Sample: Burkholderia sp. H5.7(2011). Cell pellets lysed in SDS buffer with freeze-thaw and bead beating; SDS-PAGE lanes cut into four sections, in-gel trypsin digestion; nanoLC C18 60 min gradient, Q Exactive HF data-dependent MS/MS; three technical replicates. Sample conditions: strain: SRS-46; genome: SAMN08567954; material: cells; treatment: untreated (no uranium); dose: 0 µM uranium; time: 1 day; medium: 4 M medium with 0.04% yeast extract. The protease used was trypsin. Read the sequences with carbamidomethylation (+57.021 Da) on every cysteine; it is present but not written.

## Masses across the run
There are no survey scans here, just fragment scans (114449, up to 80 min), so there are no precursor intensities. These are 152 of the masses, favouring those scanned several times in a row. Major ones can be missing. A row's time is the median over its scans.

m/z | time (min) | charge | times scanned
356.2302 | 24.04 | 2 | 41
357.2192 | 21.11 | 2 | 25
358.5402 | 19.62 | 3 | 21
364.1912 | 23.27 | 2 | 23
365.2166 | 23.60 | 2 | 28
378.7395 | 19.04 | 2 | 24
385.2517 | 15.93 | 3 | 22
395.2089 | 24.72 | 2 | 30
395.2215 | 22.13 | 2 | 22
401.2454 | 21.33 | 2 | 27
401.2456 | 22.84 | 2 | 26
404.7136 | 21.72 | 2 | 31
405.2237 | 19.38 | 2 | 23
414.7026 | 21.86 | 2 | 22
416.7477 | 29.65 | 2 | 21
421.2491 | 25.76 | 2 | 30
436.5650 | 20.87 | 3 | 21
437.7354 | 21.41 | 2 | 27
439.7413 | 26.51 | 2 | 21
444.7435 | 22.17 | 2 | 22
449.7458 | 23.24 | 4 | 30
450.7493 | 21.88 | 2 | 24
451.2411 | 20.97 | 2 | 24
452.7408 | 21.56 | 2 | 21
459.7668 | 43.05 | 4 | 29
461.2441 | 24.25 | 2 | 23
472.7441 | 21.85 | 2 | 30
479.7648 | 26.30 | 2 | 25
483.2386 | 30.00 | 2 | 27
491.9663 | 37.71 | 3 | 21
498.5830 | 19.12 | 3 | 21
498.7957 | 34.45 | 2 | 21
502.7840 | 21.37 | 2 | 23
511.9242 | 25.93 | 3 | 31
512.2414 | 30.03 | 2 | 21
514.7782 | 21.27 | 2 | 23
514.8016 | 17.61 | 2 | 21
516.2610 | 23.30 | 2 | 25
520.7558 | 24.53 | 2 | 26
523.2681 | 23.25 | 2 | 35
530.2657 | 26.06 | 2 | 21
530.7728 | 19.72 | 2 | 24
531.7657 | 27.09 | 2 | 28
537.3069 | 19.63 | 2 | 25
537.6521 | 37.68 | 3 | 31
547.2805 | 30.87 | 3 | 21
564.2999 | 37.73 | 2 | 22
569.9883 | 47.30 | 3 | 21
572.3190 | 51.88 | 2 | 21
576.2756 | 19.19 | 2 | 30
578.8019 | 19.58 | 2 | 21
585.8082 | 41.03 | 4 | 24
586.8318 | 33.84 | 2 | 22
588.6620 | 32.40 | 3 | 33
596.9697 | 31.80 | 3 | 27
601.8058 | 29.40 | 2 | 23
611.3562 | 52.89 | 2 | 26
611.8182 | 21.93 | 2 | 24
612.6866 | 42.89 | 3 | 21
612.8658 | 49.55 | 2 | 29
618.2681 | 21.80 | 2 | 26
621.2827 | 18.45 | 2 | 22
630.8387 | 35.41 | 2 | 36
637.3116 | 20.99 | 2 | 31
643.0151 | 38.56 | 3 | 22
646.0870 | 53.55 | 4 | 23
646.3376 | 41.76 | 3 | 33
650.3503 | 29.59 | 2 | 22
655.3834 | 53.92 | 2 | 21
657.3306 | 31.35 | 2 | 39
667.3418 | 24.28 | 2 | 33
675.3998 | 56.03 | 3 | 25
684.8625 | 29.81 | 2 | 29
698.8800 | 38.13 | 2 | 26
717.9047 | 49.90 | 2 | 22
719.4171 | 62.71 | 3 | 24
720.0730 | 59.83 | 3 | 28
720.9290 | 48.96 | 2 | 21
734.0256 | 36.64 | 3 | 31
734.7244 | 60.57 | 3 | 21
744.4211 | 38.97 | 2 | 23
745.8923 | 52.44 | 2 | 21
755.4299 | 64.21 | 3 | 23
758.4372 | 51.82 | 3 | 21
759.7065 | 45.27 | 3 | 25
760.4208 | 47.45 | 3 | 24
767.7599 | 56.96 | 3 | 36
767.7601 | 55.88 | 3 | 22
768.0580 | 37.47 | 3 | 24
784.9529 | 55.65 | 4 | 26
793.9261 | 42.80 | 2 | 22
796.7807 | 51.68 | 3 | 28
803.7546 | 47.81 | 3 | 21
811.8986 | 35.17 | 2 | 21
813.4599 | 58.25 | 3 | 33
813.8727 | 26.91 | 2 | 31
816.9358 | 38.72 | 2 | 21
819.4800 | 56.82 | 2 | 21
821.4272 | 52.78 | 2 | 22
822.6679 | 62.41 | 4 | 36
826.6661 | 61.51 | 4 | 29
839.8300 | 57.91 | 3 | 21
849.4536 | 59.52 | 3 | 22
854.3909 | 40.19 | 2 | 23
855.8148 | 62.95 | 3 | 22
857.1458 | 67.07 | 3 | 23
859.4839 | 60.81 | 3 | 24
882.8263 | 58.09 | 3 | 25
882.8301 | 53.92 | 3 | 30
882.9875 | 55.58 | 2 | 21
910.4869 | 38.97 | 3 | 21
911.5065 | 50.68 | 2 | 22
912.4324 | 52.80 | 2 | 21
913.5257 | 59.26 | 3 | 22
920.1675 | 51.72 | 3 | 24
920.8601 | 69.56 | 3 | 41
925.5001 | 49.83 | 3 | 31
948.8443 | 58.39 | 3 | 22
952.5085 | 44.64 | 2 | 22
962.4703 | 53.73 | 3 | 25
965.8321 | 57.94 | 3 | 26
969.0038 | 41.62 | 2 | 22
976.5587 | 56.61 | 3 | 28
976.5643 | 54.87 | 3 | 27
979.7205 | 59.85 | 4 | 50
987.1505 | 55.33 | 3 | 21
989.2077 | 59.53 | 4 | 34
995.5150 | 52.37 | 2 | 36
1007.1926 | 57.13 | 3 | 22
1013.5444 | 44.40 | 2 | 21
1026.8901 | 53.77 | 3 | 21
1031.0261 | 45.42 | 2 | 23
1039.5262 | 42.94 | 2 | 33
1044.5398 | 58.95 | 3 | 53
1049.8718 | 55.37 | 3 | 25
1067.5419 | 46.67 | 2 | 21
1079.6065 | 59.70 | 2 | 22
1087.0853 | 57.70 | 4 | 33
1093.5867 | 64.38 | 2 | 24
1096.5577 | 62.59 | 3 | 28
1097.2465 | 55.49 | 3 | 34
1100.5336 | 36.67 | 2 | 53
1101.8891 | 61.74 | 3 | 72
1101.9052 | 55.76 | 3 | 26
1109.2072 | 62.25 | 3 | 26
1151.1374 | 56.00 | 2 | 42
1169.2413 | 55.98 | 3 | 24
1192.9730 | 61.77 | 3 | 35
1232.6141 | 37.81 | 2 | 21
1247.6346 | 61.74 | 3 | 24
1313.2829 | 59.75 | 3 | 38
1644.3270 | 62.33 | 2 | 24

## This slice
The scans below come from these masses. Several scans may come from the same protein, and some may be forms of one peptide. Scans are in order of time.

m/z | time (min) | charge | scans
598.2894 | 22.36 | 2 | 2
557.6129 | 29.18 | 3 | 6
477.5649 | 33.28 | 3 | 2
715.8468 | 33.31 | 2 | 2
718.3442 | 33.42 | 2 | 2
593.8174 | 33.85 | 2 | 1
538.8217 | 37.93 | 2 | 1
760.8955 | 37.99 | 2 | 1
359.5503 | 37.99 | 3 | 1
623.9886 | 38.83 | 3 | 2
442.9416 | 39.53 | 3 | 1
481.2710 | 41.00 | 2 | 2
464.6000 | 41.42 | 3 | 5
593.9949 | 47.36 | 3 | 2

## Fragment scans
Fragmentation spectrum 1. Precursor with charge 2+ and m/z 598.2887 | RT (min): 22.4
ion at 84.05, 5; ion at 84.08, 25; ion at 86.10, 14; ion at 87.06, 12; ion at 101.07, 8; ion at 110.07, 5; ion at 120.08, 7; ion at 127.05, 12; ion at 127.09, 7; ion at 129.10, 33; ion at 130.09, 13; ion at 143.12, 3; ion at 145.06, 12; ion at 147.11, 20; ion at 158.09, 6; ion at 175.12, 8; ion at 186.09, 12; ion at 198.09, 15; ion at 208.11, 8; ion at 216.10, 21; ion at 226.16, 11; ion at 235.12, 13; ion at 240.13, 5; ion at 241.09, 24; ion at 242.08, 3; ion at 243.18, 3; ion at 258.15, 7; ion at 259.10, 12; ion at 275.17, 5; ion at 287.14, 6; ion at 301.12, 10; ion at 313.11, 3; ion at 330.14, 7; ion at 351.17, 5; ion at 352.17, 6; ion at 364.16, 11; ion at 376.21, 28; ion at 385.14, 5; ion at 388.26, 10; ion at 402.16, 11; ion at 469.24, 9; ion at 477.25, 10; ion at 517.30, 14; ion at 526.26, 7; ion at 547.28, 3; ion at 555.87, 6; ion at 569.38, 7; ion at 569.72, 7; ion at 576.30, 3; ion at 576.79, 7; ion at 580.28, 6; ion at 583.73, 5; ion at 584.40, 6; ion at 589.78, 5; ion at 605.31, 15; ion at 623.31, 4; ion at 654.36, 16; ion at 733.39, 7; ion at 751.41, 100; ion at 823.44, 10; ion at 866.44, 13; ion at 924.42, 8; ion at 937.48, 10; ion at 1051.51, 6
Peak labels:
84.05	immonium E-H2O
84.08	immonium K-NH3
86.10	immonium L/I
87.06	immonium N
101.07	immonium Q
110.07	immonium H
129.10	y1-H2O
130.09	y1-NH3
145.06	b1
147.11	y1
158.09	int(NA-CO)
186.09	int(NA)
235.12	int(PH)
241.09	b2-H2O
242.08	b2-NH3
258.15	y2-NH3
259.10	b2
275.17	y2
301.12	int(NAD)
313.11	b3-NH3
330.14	b3
364.16	int(PHE)
376.21	y6++
388.26	y3
469.24	y8++
477.25	int(PHEL)
517.30	y4
526.26	y9++
589.78	prec-NH3++
605.31	int(PHELQ)
654.36	y5
733.39	y6-H2O
751.41	y6
866.44	y7
937.48	y8
1051.51	y9
Peptide call: [Carbamyl]-TNADPHELQK
Confidence: good
Other candidates: none close

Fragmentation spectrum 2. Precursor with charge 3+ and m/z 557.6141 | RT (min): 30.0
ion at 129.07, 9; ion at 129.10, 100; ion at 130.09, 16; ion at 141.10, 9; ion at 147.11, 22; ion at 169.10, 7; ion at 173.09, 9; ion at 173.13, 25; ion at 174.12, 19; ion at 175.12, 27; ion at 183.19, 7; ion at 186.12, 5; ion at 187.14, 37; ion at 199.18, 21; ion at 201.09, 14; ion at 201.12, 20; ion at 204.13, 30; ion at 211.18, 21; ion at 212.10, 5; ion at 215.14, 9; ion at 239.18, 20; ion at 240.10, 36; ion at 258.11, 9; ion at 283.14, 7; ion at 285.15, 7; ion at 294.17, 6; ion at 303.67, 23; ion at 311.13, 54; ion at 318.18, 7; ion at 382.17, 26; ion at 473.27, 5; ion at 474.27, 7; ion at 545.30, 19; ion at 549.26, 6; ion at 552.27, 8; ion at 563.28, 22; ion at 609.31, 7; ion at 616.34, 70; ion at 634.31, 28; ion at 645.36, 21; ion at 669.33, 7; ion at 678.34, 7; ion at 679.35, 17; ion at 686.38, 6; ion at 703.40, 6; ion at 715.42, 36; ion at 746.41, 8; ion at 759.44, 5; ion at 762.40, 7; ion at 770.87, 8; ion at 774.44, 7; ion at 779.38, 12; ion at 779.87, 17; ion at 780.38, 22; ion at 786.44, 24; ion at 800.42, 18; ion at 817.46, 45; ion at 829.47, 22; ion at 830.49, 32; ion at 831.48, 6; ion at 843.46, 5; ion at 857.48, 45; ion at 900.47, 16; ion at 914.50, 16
Peak labels: none made
Peptide call: none found

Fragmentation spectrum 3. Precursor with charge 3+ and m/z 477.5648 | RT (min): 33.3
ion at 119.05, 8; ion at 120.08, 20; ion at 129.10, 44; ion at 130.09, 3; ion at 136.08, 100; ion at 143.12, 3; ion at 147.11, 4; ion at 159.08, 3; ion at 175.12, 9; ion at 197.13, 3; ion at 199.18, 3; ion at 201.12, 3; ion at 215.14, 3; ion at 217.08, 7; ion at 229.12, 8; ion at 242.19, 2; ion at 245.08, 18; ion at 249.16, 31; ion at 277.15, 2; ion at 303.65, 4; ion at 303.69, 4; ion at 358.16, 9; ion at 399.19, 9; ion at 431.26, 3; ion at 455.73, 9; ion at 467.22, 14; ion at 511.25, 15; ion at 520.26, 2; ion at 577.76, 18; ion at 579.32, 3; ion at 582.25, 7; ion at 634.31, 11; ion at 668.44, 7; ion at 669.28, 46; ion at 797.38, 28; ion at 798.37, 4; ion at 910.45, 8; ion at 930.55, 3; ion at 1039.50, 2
Peak labels:
136.08	immonium Y
175.12	y1
201.12	int(LD-CO)
217.08	int(DE-CO)
229.12	int(LD)
242.19	int(LK)
245.08	int(DE)
249.16	a2
277.15	b2
358.16	int(LDE)
399.19	y6++
455.73	y7++
467.22	y3
511.25	y8-H2O++
520.26	y8++
577.76	y9++
582.25	y4
634.31	b5
669.28	y5
797.38	y6
910.45	y7
1039.50	y8
Peptide call: YLDELKSDYER
Confidence: firm
Other candidates: none close

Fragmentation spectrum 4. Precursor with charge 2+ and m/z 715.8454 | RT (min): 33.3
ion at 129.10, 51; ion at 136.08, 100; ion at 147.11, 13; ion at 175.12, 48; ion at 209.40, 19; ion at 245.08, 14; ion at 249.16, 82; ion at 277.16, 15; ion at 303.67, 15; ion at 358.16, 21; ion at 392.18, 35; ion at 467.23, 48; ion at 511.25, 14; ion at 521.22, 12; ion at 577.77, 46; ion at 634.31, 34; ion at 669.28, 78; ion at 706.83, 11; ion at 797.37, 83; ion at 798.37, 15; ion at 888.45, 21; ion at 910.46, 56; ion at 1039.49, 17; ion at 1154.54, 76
Same neutral mass as scan 3, at another charge and at about the same time. The peaks in common include that scan's b5, y1, y3, y5, y6, y7, y8 and y9++.
Peak labels:
136.08	immonium Y
175.12	y1
245.08	int(DE)
249.16	a2
277.16	b2
358.16	int(LDE)
392.18	b3
467.23	y3
511.25	y8-H2O++
521.22	b4
577.77	y9++
634.31	b5
669.28	y5
706.83	prec-H2O++
797.37	y6
910.46	y7
1039.49	y8
1154.54	y9
Peptide call: YLDELKSDYER
Confidence: firm
Other candidates: none close

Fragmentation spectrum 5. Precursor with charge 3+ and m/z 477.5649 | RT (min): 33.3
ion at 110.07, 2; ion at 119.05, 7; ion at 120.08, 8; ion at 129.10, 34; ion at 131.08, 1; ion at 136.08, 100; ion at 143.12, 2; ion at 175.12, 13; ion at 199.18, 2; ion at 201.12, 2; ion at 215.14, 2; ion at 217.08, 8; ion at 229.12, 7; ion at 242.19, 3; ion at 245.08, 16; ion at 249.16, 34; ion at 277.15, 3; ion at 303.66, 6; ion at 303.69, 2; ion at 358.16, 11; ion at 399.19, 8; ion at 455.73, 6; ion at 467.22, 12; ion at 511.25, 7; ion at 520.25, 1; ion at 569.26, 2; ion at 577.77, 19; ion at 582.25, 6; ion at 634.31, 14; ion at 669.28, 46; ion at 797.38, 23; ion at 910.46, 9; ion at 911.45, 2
Same precursor as scan 3 and at about the same time. The peaks in common include scan 3's y4, y5, y6, y6++, y7, y7++, y8++ and y9++.
Peak labels:
136.08	immonium Y
175.12	y1
201.12	int(LD-CO)
217.08	int(DE-CO)
229.12	int(LD)
242.19	int(LK)
245.08	int(DE)
249.16	a2
277.15	b2
358.16	int(LDE)
399.19	y6++
455.73	y7++
467.22	y3
511.25	y8-H2O++
520.25	y8++
569.26	y9-NH3++
577.77	y9++
582.25	y4
634.31	b5
669.28	y5
797.38	y6
910.46	y7
Peptide call: YLDELKSDYER
Confidence: firm
Other candidates: none close

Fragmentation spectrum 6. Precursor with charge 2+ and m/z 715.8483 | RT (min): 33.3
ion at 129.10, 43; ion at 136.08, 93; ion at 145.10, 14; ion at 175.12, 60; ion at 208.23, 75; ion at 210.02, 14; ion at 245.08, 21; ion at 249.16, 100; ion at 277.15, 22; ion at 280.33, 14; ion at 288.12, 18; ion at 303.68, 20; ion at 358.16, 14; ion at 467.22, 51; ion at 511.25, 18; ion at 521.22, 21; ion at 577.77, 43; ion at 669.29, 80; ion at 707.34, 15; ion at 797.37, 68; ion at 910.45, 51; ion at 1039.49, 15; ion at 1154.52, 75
The same precursor as scan 4 and at about the same time. Shared peaks include that scan's y1, y3, y5, y6, y7, y8, y9 and y9++.
Peak labels:
136.08	immonium Y
175.12	y1
245.08	int(DE)
249.16	a2
277.15	b2
358.16	int(LDE)
467.22	y3
511.25	y8-H2O++
521.22	b4
577.77	y9++
669.29	y5
707.34	prec-NH3++
797.37	y6
910.45	y7
1039.49	y8
1154.52	y9
Peptide call: YLDELKSDYER
Confidence: firm
Other candidates: none close

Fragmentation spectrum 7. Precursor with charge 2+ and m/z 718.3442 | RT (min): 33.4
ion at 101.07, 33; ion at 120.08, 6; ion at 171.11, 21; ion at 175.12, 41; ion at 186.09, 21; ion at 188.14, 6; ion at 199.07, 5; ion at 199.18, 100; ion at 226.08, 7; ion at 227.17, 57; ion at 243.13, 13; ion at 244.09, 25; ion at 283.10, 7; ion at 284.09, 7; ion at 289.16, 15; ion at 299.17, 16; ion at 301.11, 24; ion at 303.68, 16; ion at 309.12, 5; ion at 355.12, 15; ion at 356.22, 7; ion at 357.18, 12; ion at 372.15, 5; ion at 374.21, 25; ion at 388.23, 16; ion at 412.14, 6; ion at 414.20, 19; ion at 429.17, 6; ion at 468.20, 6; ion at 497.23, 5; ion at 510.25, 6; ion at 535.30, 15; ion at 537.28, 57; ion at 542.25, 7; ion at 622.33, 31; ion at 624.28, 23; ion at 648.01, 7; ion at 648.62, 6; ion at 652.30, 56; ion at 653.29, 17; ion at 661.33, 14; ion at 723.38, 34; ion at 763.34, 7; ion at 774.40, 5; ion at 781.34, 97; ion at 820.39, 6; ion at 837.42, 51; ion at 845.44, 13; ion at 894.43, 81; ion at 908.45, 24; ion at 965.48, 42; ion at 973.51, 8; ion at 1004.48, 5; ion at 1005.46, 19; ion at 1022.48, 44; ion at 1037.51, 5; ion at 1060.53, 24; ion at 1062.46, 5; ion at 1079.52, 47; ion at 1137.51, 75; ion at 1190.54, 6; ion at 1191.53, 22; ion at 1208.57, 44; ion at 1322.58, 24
Peak labels:
101.07	immonium Q
171.11	b2
175.12	y1
186.09	int(GQ)
243.13	int(LE)
244.09	int(QD)
299.17	b3
301.11	int(GQD)
372.15	int(QDQ)
374.21	y3
414.20	b4
429.17	int(GQDQ)
537.28	y4
542.25	b5
624.28	y10-H2O++
652.30	y5
653.29	y11-NH3++
763.34	y6-H2O
781.34	y6
894.43	y7
1004.48	y8-H2O
1005.46	y8-NH3
1022.48	y8
1062.46	b9
1137.51	y9
1322.58	y11
Peptide call: IGQDQLEDYAQR
Confidence: firm
Other candidates: none close
Apparently also in the isolation window: LLENGANTSFVNR, charge 2, m/z 717.87; its peaks: b2 227.17, y2 289.16, b3 356.22, y3 388.23, y4 535.30, y5 622.33, y6 723.38, y7 837.42, y8 908.45, y9 965.48, y10 1079.52, y11 1208.57

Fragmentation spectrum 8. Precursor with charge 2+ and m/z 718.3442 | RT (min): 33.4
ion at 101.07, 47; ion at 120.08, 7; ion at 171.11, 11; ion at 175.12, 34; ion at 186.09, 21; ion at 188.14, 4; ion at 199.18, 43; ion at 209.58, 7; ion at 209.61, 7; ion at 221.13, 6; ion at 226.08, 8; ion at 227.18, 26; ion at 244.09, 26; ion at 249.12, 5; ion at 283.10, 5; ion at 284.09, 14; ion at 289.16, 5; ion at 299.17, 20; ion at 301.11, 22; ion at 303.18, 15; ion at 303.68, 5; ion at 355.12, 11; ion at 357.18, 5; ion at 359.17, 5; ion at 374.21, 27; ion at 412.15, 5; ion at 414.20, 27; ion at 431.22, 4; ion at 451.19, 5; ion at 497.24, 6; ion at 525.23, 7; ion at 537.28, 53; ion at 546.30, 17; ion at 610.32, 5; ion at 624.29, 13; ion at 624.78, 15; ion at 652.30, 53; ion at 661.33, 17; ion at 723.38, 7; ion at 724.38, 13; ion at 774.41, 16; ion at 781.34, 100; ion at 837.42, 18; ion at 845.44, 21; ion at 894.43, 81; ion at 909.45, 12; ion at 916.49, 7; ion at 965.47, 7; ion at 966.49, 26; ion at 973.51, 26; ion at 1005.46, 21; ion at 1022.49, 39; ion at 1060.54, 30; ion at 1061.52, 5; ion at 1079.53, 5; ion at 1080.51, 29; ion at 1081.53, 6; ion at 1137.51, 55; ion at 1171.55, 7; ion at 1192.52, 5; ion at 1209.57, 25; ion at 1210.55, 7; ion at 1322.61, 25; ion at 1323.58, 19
The same precursor as scan 7 and at about the same time. Recurring here: that scan's y3, y4, y5, y6, y7, y8, y9 and y11.
Peak labels:
101.07	immonium Q
171.11	b2
175.12	y1
186.09	int(GQ)
244.09	int(QD)
299.17	b3
301.11	int(GQD)
303.18	y2
357.18	int(DQL)
374.21	y3
414.20	b4
525.23	b5-NH3
537.28	y4
624.29	y10-H2O++
624.78	y10-NH3++
652.30	y5
781.34	y6
894.43	y7
1005.46	y8-NH3
1022.49	y8
1137.51	y9
1322.61	y11
Peptide call: IGQDQLEDYAQR
Confidence: firm
Other candidates: none close

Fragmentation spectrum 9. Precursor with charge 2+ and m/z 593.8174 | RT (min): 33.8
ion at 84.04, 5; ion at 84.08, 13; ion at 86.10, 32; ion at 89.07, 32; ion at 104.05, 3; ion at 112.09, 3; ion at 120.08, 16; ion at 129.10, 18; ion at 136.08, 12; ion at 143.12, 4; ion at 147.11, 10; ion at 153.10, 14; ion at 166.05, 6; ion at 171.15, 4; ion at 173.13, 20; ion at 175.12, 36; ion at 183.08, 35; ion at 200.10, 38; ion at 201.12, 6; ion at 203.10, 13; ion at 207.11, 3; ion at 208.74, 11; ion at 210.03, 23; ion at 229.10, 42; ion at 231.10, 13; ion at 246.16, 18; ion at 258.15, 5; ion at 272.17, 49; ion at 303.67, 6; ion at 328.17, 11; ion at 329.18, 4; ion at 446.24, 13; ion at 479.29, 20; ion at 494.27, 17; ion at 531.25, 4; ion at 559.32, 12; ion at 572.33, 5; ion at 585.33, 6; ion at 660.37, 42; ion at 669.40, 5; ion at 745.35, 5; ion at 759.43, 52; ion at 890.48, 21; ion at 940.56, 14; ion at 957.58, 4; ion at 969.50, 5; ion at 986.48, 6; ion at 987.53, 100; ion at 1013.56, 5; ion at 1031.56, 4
Peak labels:
84.04	immonium E-H2O
86.10	immonium L/I
104.05	immonium M
112.09	immonium R-NH3
173.13	int(VT-CO)
175.12	y1
183.08	b2-NH3
200.10	b2
201.12	int(VT)
229.10	int(PM)
246.16	y2
328.17	int(PMV)
446.24	y4
494.27	y9++
559.32	y5
660.37	y6
759.43	y7
890.48	y8
987.53	y9
Peptide call: AQPMVTLAEAR
Confidence: firm
Other candidates: none close

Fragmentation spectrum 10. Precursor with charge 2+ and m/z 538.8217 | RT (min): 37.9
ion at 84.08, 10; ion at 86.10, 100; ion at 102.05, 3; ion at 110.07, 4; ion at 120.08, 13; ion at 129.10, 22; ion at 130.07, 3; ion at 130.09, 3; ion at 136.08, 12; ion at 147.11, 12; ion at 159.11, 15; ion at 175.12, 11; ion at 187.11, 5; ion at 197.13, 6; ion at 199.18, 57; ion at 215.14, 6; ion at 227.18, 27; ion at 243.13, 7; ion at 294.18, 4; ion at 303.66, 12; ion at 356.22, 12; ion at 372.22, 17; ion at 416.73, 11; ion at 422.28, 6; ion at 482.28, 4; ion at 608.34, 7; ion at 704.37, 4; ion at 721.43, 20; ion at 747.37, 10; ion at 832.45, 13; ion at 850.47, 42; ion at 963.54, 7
Peak labels:
84.08	immonium K-NH3
86.10	immonium L/I
102.05	immonium E
120.08	immonium F
129.10	y1-H2O
130.09	y1-NH3
147.11	y1
199.18	a2
215.14	int(LE-CO)
227.18	b2
243.13	int(LE)
294.18	y2
356.22	b3
416.73	y7-H2O++
422.28	y3
482.28	y8++
608.34	y5
721.43	y6
832.45	y7-H2O
850.47	y7
963.54	y8
Peptide call: LLEIADKFK
Confidence: firm
Other candidates: none close

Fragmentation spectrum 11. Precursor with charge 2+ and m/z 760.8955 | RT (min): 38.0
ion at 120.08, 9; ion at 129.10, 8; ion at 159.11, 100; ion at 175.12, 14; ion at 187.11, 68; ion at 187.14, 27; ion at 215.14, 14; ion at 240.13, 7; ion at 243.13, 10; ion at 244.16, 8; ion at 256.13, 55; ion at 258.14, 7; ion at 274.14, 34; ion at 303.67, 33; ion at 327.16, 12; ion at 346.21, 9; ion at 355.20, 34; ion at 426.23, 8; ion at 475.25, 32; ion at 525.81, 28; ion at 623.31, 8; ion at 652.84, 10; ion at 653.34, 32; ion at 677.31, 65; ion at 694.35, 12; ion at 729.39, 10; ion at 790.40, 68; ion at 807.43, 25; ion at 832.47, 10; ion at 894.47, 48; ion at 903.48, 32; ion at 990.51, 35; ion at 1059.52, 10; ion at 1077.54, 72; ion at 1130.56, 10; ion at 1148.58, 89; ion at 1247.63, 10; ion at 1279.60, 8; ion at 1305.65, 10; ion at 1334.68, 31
Peak labels:
129.10	y1-H2O
159.11	a2
187.11	b2
240.13	int(SVA-H2O)
256.13	b3-H2O
258.14	int(SVA)
274.14	b3
346.21	y4
355.20	b4-H2O
426.23	b5-H2O
475.25	y5
677.31	y7
790.40	y8
903.48	y9
990.51	y10
1059.52	y11-H2O
1077.54	y11
1130.56	y12-H2O
1148.58	y12
1334.68	y14
Peptide call: SVSVASSLLSDEGAAK
Confidence: firm
Other candidates: none close

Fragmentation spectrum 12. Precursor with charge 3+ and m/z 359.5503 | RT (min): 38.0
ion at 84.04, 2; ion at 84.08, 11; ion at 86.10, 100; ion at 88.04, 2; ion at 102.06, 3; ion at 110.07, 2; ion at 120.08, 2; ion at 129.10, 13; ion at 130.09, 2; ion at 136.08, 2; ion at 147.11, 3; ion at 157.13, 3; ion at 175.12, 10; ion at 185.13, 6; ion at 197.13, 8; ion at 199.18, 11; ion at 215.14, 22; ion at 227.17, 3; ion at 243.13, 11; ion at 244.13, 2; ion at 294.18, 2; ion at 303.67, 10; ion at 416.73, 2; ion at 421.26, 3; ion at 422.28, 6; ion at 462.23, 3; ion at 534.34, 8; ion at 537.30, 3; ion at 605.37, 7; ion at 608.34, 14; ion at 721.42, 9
Same neutral mass as scan 10, at another charge and at about the same time. Shared peaks include scan 10's b2, y1, y2, y3, y5 and y6.
Peak labels:
84.04	immonium E-H2O
84.08	immonium K-NH3
86.10	immonium L/I
88.04	immonium D
102.06	immonium E
120.08	immonium F
129.10	y1-H2O
130.09	y1-NH3
147.11	y1
157.13	int(IA-CO)
185.13	int(IA)
199.18	a2
215.14	int(LE-CO)
227.17	b2
243.13	int(LE)
244.13	int(DK)
294.18	y2
416.73	y7-H2O++
422.28	y3
462.23	int(ADKF)
537.30	y4
608.34	y5
721.42	y6
Peptide call: LLEIADKFK
Confidence: firm
Other candidates: none close

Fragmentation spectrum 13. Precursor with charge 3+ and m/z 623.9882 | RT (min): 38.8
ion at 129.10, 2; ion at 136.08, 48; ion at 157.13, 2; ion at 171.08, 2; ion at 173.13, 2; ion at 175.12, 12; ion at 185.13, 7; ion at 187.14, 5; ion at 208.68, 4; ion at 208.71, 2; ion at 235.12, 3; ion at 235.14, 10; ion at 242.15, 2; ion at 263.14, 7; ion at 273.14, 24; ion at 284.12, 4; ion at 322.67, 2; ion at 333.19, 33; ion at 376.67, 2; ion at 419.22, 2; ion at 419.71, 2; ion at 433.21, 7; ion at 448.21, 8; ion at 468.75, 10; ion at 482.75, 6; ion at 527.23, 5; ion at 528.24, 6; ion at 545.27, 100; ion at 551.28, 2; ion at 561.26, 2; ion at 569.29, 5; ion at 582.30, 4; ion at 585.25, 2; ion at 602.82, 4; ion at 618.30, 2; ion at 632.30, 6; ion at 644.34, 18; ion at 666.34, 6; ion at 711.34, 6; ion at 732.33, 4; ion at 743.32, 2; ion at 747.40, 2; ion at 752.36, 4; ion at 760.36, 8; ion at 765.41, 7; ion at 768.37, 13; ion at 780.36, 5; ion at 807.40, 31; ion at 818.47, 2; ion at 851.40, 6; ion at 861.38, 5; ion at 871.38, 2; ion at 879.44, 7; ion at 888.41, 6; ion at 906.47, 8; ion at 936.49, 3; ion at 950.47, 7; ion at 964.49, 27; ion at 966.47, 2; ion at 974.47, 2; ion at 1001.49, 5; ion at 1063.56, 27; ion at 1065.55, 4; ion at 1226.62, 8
Peak labels:
136.08	immonium Y
157.13	a2
175.12	y1
185.13	b2
235.12	int(PH)
235.14	int(VY-CO)
263.14	int(VY)
273.14	y5++
284.12	int(EGP)
322.67	y6++
333.19	y3
433.21	b8++
448.21	y4
482.75	b9++
528.24	y5-NH3
545.27	y5
582.30	b5
644.34	y6
711.34	b6
768.37	b7
807.40	y7
906.47	y8
936.49	a9
964.49	b9
1063.56	b10
1226.62	b11
Peptide call: IAPHYEGPVVYVPDASR
Confidence: firm
Other candidates: none close

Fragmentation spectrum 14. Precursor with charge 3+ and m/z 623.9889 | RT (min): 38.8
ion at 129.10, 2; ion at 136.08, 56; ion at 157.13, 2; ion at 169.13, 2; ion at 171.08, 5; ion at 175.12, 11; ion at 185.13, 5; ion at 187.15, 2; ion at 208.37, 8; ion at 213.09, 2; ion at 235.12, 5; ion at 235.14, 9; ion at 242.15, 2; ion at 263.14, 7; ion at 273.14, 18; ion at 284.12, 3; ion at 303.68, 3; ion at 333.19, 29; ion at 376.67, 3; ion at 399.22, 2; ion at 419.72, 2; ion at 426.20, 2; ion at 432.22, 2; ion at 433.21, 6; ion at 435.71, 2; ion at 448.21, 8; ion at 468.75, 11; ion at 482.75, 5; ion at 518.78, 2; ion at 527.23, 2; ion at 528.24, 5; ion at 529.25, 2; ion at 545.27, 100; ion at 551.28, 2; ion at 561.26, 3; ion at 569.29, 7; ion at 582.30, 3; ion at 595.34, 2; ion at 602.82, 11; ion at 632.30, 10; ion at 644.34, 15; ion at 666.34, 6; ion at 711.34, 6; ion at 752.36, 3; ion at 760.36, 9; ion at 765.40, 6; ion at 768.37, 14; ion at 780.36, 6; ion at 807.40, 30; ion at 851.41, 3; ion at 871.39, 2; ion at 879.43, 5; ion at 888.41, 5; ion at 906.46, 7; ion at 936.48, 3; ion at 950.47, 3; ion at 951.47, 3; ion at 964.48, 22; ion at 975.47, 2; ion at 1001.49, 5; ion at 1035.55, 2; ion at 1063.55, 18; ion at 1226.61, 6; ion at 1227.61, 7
The same precursor as scan 13 and at about the same time. The peaks in common include that scan's y1, y3, y4, y5, y5++, y6, y7 and y8.
Peak labels:
136.08	immonium Y
157.13	a2
175.12	y1
185.13	b2
213.09	int(PD)
235.12	int(PH)
235.14	int(VY-CO)
263.14	int(VY)
273.14	y5++
284.12	int(EGP)
333.19	y3
433.21	b8++
448.21	y4
482.75	b9++
528.24	y5-NH3
545.27	y5
582.30	b5
644.34	y6
711.34	b6
768.37	b7
807.40	y7
906.46	y8
964.48	b9
1063.55	b10
1226.61	b11
1227.61	b11 13C
Peptide call: IAPHYEGPVVYVPDASR
Confidence: firm
Other candidates: none close

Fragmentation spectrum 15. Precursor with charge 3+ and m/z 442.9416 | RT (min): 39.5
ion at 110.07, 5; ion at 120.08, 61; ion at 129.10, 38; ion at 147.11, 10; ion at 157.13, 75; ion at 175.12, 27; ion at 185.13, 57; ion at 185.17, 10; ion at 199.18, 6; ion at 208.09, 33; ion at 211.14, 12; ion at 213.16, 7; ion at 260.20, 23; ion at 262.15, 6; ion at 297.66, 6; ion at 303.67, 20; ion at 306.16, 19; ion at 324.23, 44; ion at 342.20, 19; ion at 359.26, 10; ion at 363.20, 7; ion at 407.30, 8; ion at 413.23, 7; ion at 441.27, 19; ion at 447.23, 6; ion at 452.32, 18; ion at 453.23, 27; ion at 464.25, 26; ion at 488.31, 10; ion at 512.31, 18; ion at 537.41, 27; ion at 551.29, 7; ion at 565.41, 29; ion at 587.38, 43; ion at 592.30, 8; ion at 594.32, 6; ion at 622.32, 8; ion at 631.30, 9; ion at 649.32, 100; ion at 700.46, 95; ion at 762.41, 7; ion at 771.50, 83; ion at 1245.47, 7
Peak labels:
175.12	y1
262.15	y2
324.23	int(IPL)
363.20	y3
452.32	b4
464.25	y4
537.41	a5
565.41	b5
592.30	y6
649.32	y7
762.41	y8
Peptide call: KIPLLIGGATTSR
Confidence: firm
Other candidates: none close

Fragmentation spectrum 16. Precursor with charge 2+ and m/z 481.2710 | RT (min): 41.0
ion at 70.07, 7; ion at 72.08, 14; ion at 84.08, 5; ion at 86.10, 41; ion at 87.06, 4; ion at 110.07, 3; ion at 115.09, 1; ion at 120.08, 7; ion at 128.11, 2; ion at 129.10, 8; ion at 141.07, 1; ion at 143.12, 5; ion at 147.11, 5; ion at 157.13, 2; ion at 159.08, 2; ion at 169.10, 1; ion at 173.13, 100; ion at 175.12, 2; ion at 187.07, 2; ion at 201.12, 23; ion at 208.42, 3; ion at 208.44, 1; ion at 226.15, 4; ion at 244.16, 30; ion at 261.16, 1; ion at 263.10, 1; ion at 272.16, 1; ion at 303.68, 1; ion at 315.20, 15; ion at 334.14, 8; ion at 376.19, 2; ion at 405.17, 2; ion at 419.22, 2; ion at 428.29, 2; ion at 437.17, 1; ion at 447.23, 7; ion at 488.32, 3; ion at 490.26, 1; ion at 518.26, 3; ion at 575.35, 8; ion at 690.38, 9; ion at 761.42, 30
Peak labels:
70.07	immonium P
84.08	immonium K-NH3
86.10	immonium L/I
120.08	immonium F
129.10	y1-H2O
147.11	y1
159.08	int(AD-CO)
169.10	int(AP)
173.13	a2
187.07	int(AD)
201.12	b2
226.15	y2-H2O
244.16	y2
261.16	int(FI)
272.16	b3
315.20	y3
334.14	int(ADF)
376.19	int(DFI)
428.29	y4
447.23	int(LADF)
575.35	y5
690.38	y6
761.42	y7
Peptide call: SLADFIAPK
Confidence: firm
Other candidates: none close

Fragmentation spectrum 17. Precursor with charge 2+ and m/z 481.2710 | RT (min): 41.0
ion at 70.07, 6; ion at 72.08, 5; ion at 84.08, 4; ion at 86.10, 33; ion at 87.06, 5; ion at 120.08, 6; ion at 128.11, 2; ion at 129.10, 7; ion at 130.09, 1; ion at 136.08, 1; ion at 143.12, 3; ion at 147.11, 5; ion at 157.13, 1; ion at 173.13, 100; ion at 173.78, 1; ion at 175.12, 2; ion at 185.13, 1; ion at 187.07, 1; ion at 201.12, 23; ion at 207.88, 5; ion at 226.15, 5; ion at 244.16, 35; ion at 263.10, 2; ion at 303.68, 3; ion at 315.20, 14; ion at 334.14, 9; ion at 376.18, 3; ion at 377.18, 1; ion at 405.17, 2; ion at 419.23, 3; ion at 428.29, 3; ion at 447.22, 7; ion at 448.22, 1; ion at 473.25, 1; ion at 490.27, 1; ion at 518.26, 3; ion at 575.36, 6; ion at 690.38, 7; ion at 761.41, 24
Same precursor as scan 16 and at about the same time. Shared peaks include that scan's b2, y1, y2, y3, y4, y5, y6 and y7.
Peak labels:
70.07	immonium P
84.08	immonium K-NH3
86.10	immonium L/I
120.08	immonium F
129.10	y1-H2O
130.09	y1-NH3
147.11	y1
157.13	int(LA-CO)
173.13	a2
185.13	int(LA)
187.07	int(AD)
201.12	b2
226.15	y2-H2O
244.16	y2
263.10	int(DF)
315.20	y3
334.14	int(ADF)
376.18	int(DFI)
428.29	y4
447.22	int(LADF)
575.36	y5
690.38	y6
761.41	y7
Peptide call: SLADFIAPK
Confidence: firm
Other candidates: none close

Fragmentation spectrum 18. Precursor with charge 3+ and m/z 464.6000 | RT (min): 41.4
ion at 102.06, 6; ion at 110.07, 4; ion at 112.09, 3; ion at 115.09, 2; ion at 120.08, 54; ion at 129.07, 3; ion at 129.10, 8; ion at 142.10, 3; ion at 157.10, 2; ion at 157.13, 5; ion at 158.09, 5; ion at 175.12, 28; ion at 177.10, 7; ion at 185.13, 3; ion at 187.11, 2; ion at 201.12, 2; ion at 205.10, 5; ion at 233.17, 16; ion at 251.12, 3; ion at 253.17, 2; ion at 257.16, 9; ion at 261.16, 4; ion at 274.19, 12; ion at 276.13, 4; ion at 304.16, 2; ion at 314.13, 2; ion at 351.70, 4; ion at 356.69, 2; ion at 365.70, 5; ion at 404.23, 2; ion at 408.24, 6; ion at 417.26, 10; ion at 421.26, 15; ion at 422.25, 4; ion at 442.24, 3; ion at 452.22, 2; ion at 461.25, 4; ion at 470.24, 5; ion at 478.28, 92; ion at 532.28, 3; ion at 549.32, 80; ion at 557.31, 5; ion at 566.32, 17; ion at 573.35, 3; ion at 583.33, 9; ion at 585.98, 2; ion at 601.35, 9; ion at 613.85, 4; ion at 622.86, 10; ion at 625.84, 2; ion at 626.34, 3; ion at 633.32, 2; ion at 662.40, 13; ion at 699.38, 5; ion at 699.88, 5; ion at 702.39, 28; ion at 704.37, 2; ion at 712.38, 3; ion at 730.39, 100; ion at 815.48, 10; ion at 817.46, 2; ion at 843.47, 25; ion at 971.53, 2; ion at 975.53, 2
Peak labels:
102.06	immonium E
112.09	immonium R-NH3
120.08	immonium F
129.07	int(AG)
157.13	int(LA-CO)
158.09	y1-NH3
175.12	y1
177.10	int(GF-CO)
185.13	int(LA)
205.10	int(GF)
233.17	a2
257.16	y2-NH3
261.16	b2
274.19	y2
276.13	int(AGF)
304.16	int(GFV)
314.13	int(PSE)
356.69	b6-H2O++
365.70	b6++
404.23	y3-NH3
417.26	b3
421.26	y3
461.25	y4-NH3
470.24	int(RPSE)
478.28	y4
532.28	y5-NH3
549.32	y5
557.31	y10-H2O++
566.32	y10++
573.35	a5
601.35	b5
613.85	y11-H2O++
622.86	y11++
662.40	y6
702.39	a6
712.38	b6-H2O
730.39	b6
815.48	a7
843.47	b7
971.53	b9
975.53	y9
Peptide call: FIRPSELAGFVR
Confidence: firm
Other candidates: none close

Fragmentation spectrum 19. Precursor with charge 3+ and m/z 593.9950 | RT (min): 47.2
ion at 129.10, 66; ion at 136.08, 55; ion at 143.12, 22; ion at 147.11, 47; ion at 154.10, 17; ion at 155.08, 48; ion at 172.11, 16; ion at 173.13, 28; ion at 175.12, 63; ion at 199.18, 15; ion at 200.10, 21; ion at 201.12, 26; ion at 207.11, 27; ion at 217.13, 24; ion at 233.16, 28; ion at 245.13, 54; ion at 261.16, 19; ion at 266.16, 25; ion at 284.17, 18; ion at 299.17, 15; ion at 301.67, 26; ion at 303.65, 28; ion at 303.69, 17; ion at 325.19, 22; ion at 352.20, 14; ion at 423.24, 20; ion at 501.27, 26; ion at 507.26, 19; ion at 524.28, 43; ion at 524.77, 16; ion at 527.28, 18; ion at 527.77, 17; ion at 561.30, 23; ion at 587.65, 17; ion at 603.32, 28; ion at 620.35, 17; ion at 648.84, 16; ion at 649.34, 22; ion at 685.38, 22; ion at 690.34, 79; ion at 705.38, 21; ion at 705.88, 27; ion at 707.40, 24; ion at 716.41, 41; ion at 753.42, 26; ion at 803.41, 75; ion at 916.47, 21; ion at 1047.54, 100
Peak labels:
172.11	a2
175.12	y1
200.10	b2
233.16	int(FI-CO)
245.13	b5-H2O++
261.16	int(FI)
299.17	b3
301.67	b6-H2O++
352.20	b4-H2O
507.26	b5
524.28	y8++
561.30	y4
603.32	b6-NH3
620.35	b6
690.34	y5
705.88	y11++
716.41	b7-NH3
803.41	y6
1047.54	y8
Peptide call: QAVAHLIPFIEEEKR
Confidence: firm
Other candidates: none close

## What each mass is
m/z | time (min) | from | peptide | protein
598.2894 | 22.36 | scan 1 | [Carbamyl]-TNADPHELQK | ubiG
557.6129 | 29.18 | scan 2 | unknown | -
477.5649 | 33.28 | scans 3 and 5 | YLDELKSDYER | Methionine synthase (A0ABM6NWL8)
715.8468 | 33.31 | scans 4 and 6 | YLDELKSDYER | Methionine synthase (A0ABM6NWL8)
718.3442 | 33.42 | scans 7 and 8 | IGQDQLEDYAQR | Methionine synthase (A0ABM6NWL8)
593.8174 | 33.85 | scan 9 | AQPMVTLAEAR | Methionine synthase (A0ABM6NWL8)
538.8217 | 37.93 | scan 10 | LLEIADKFK | Methionine synthase (A0ABM6NWL8)
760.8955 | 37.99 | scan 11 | SVSVASSLLSDEGAAK | Methionine synthase (A0ABM6NWL8)
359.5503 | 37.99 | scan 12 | LLEIADKFK | Methionine synthase (A0ABM6NWL8)
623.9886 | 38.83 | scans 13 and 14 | IAPHYEGPVVYVPDASR | Methionine synthase (A0ABM6NWL8)
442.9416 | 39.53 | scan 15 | KIPLLIGGATTSR | Methionine synthase (A0ABM6NWL8)
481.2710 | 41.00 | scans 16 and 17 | SLADFIAPK | Methionine synthase (A0ABM6NWL8)
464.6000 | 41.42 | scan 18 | FIRPSELAGFVR | ubiG
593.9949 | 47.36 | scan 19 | QAVAHLIPFIEEEKR | Methionine synthase (A0ABM6NWL8)

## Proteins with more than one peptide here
- Scans 1 and 18: 2 peptides of Ubiquinone biosynthesis O-methyltransferase (ubiG, A0AAE8T7C4, Burkholderia cepacia). These scans cover residues 2-11 and 182-193 of its 232 residues.
- Scans 3, 4, 5, 6, 7, 8, 9, 10, 11, 12, 13, 14, 15, 16, 17 and 19: 9 peptides of Methionine synthase (CO711_06930, A0ABM6NWL8, Burkholderia cepacia). These scans cover residues 292-300, 389-403, 500-512, 519-562, 572-582, 721-729 and 873-884 of its 900 residues.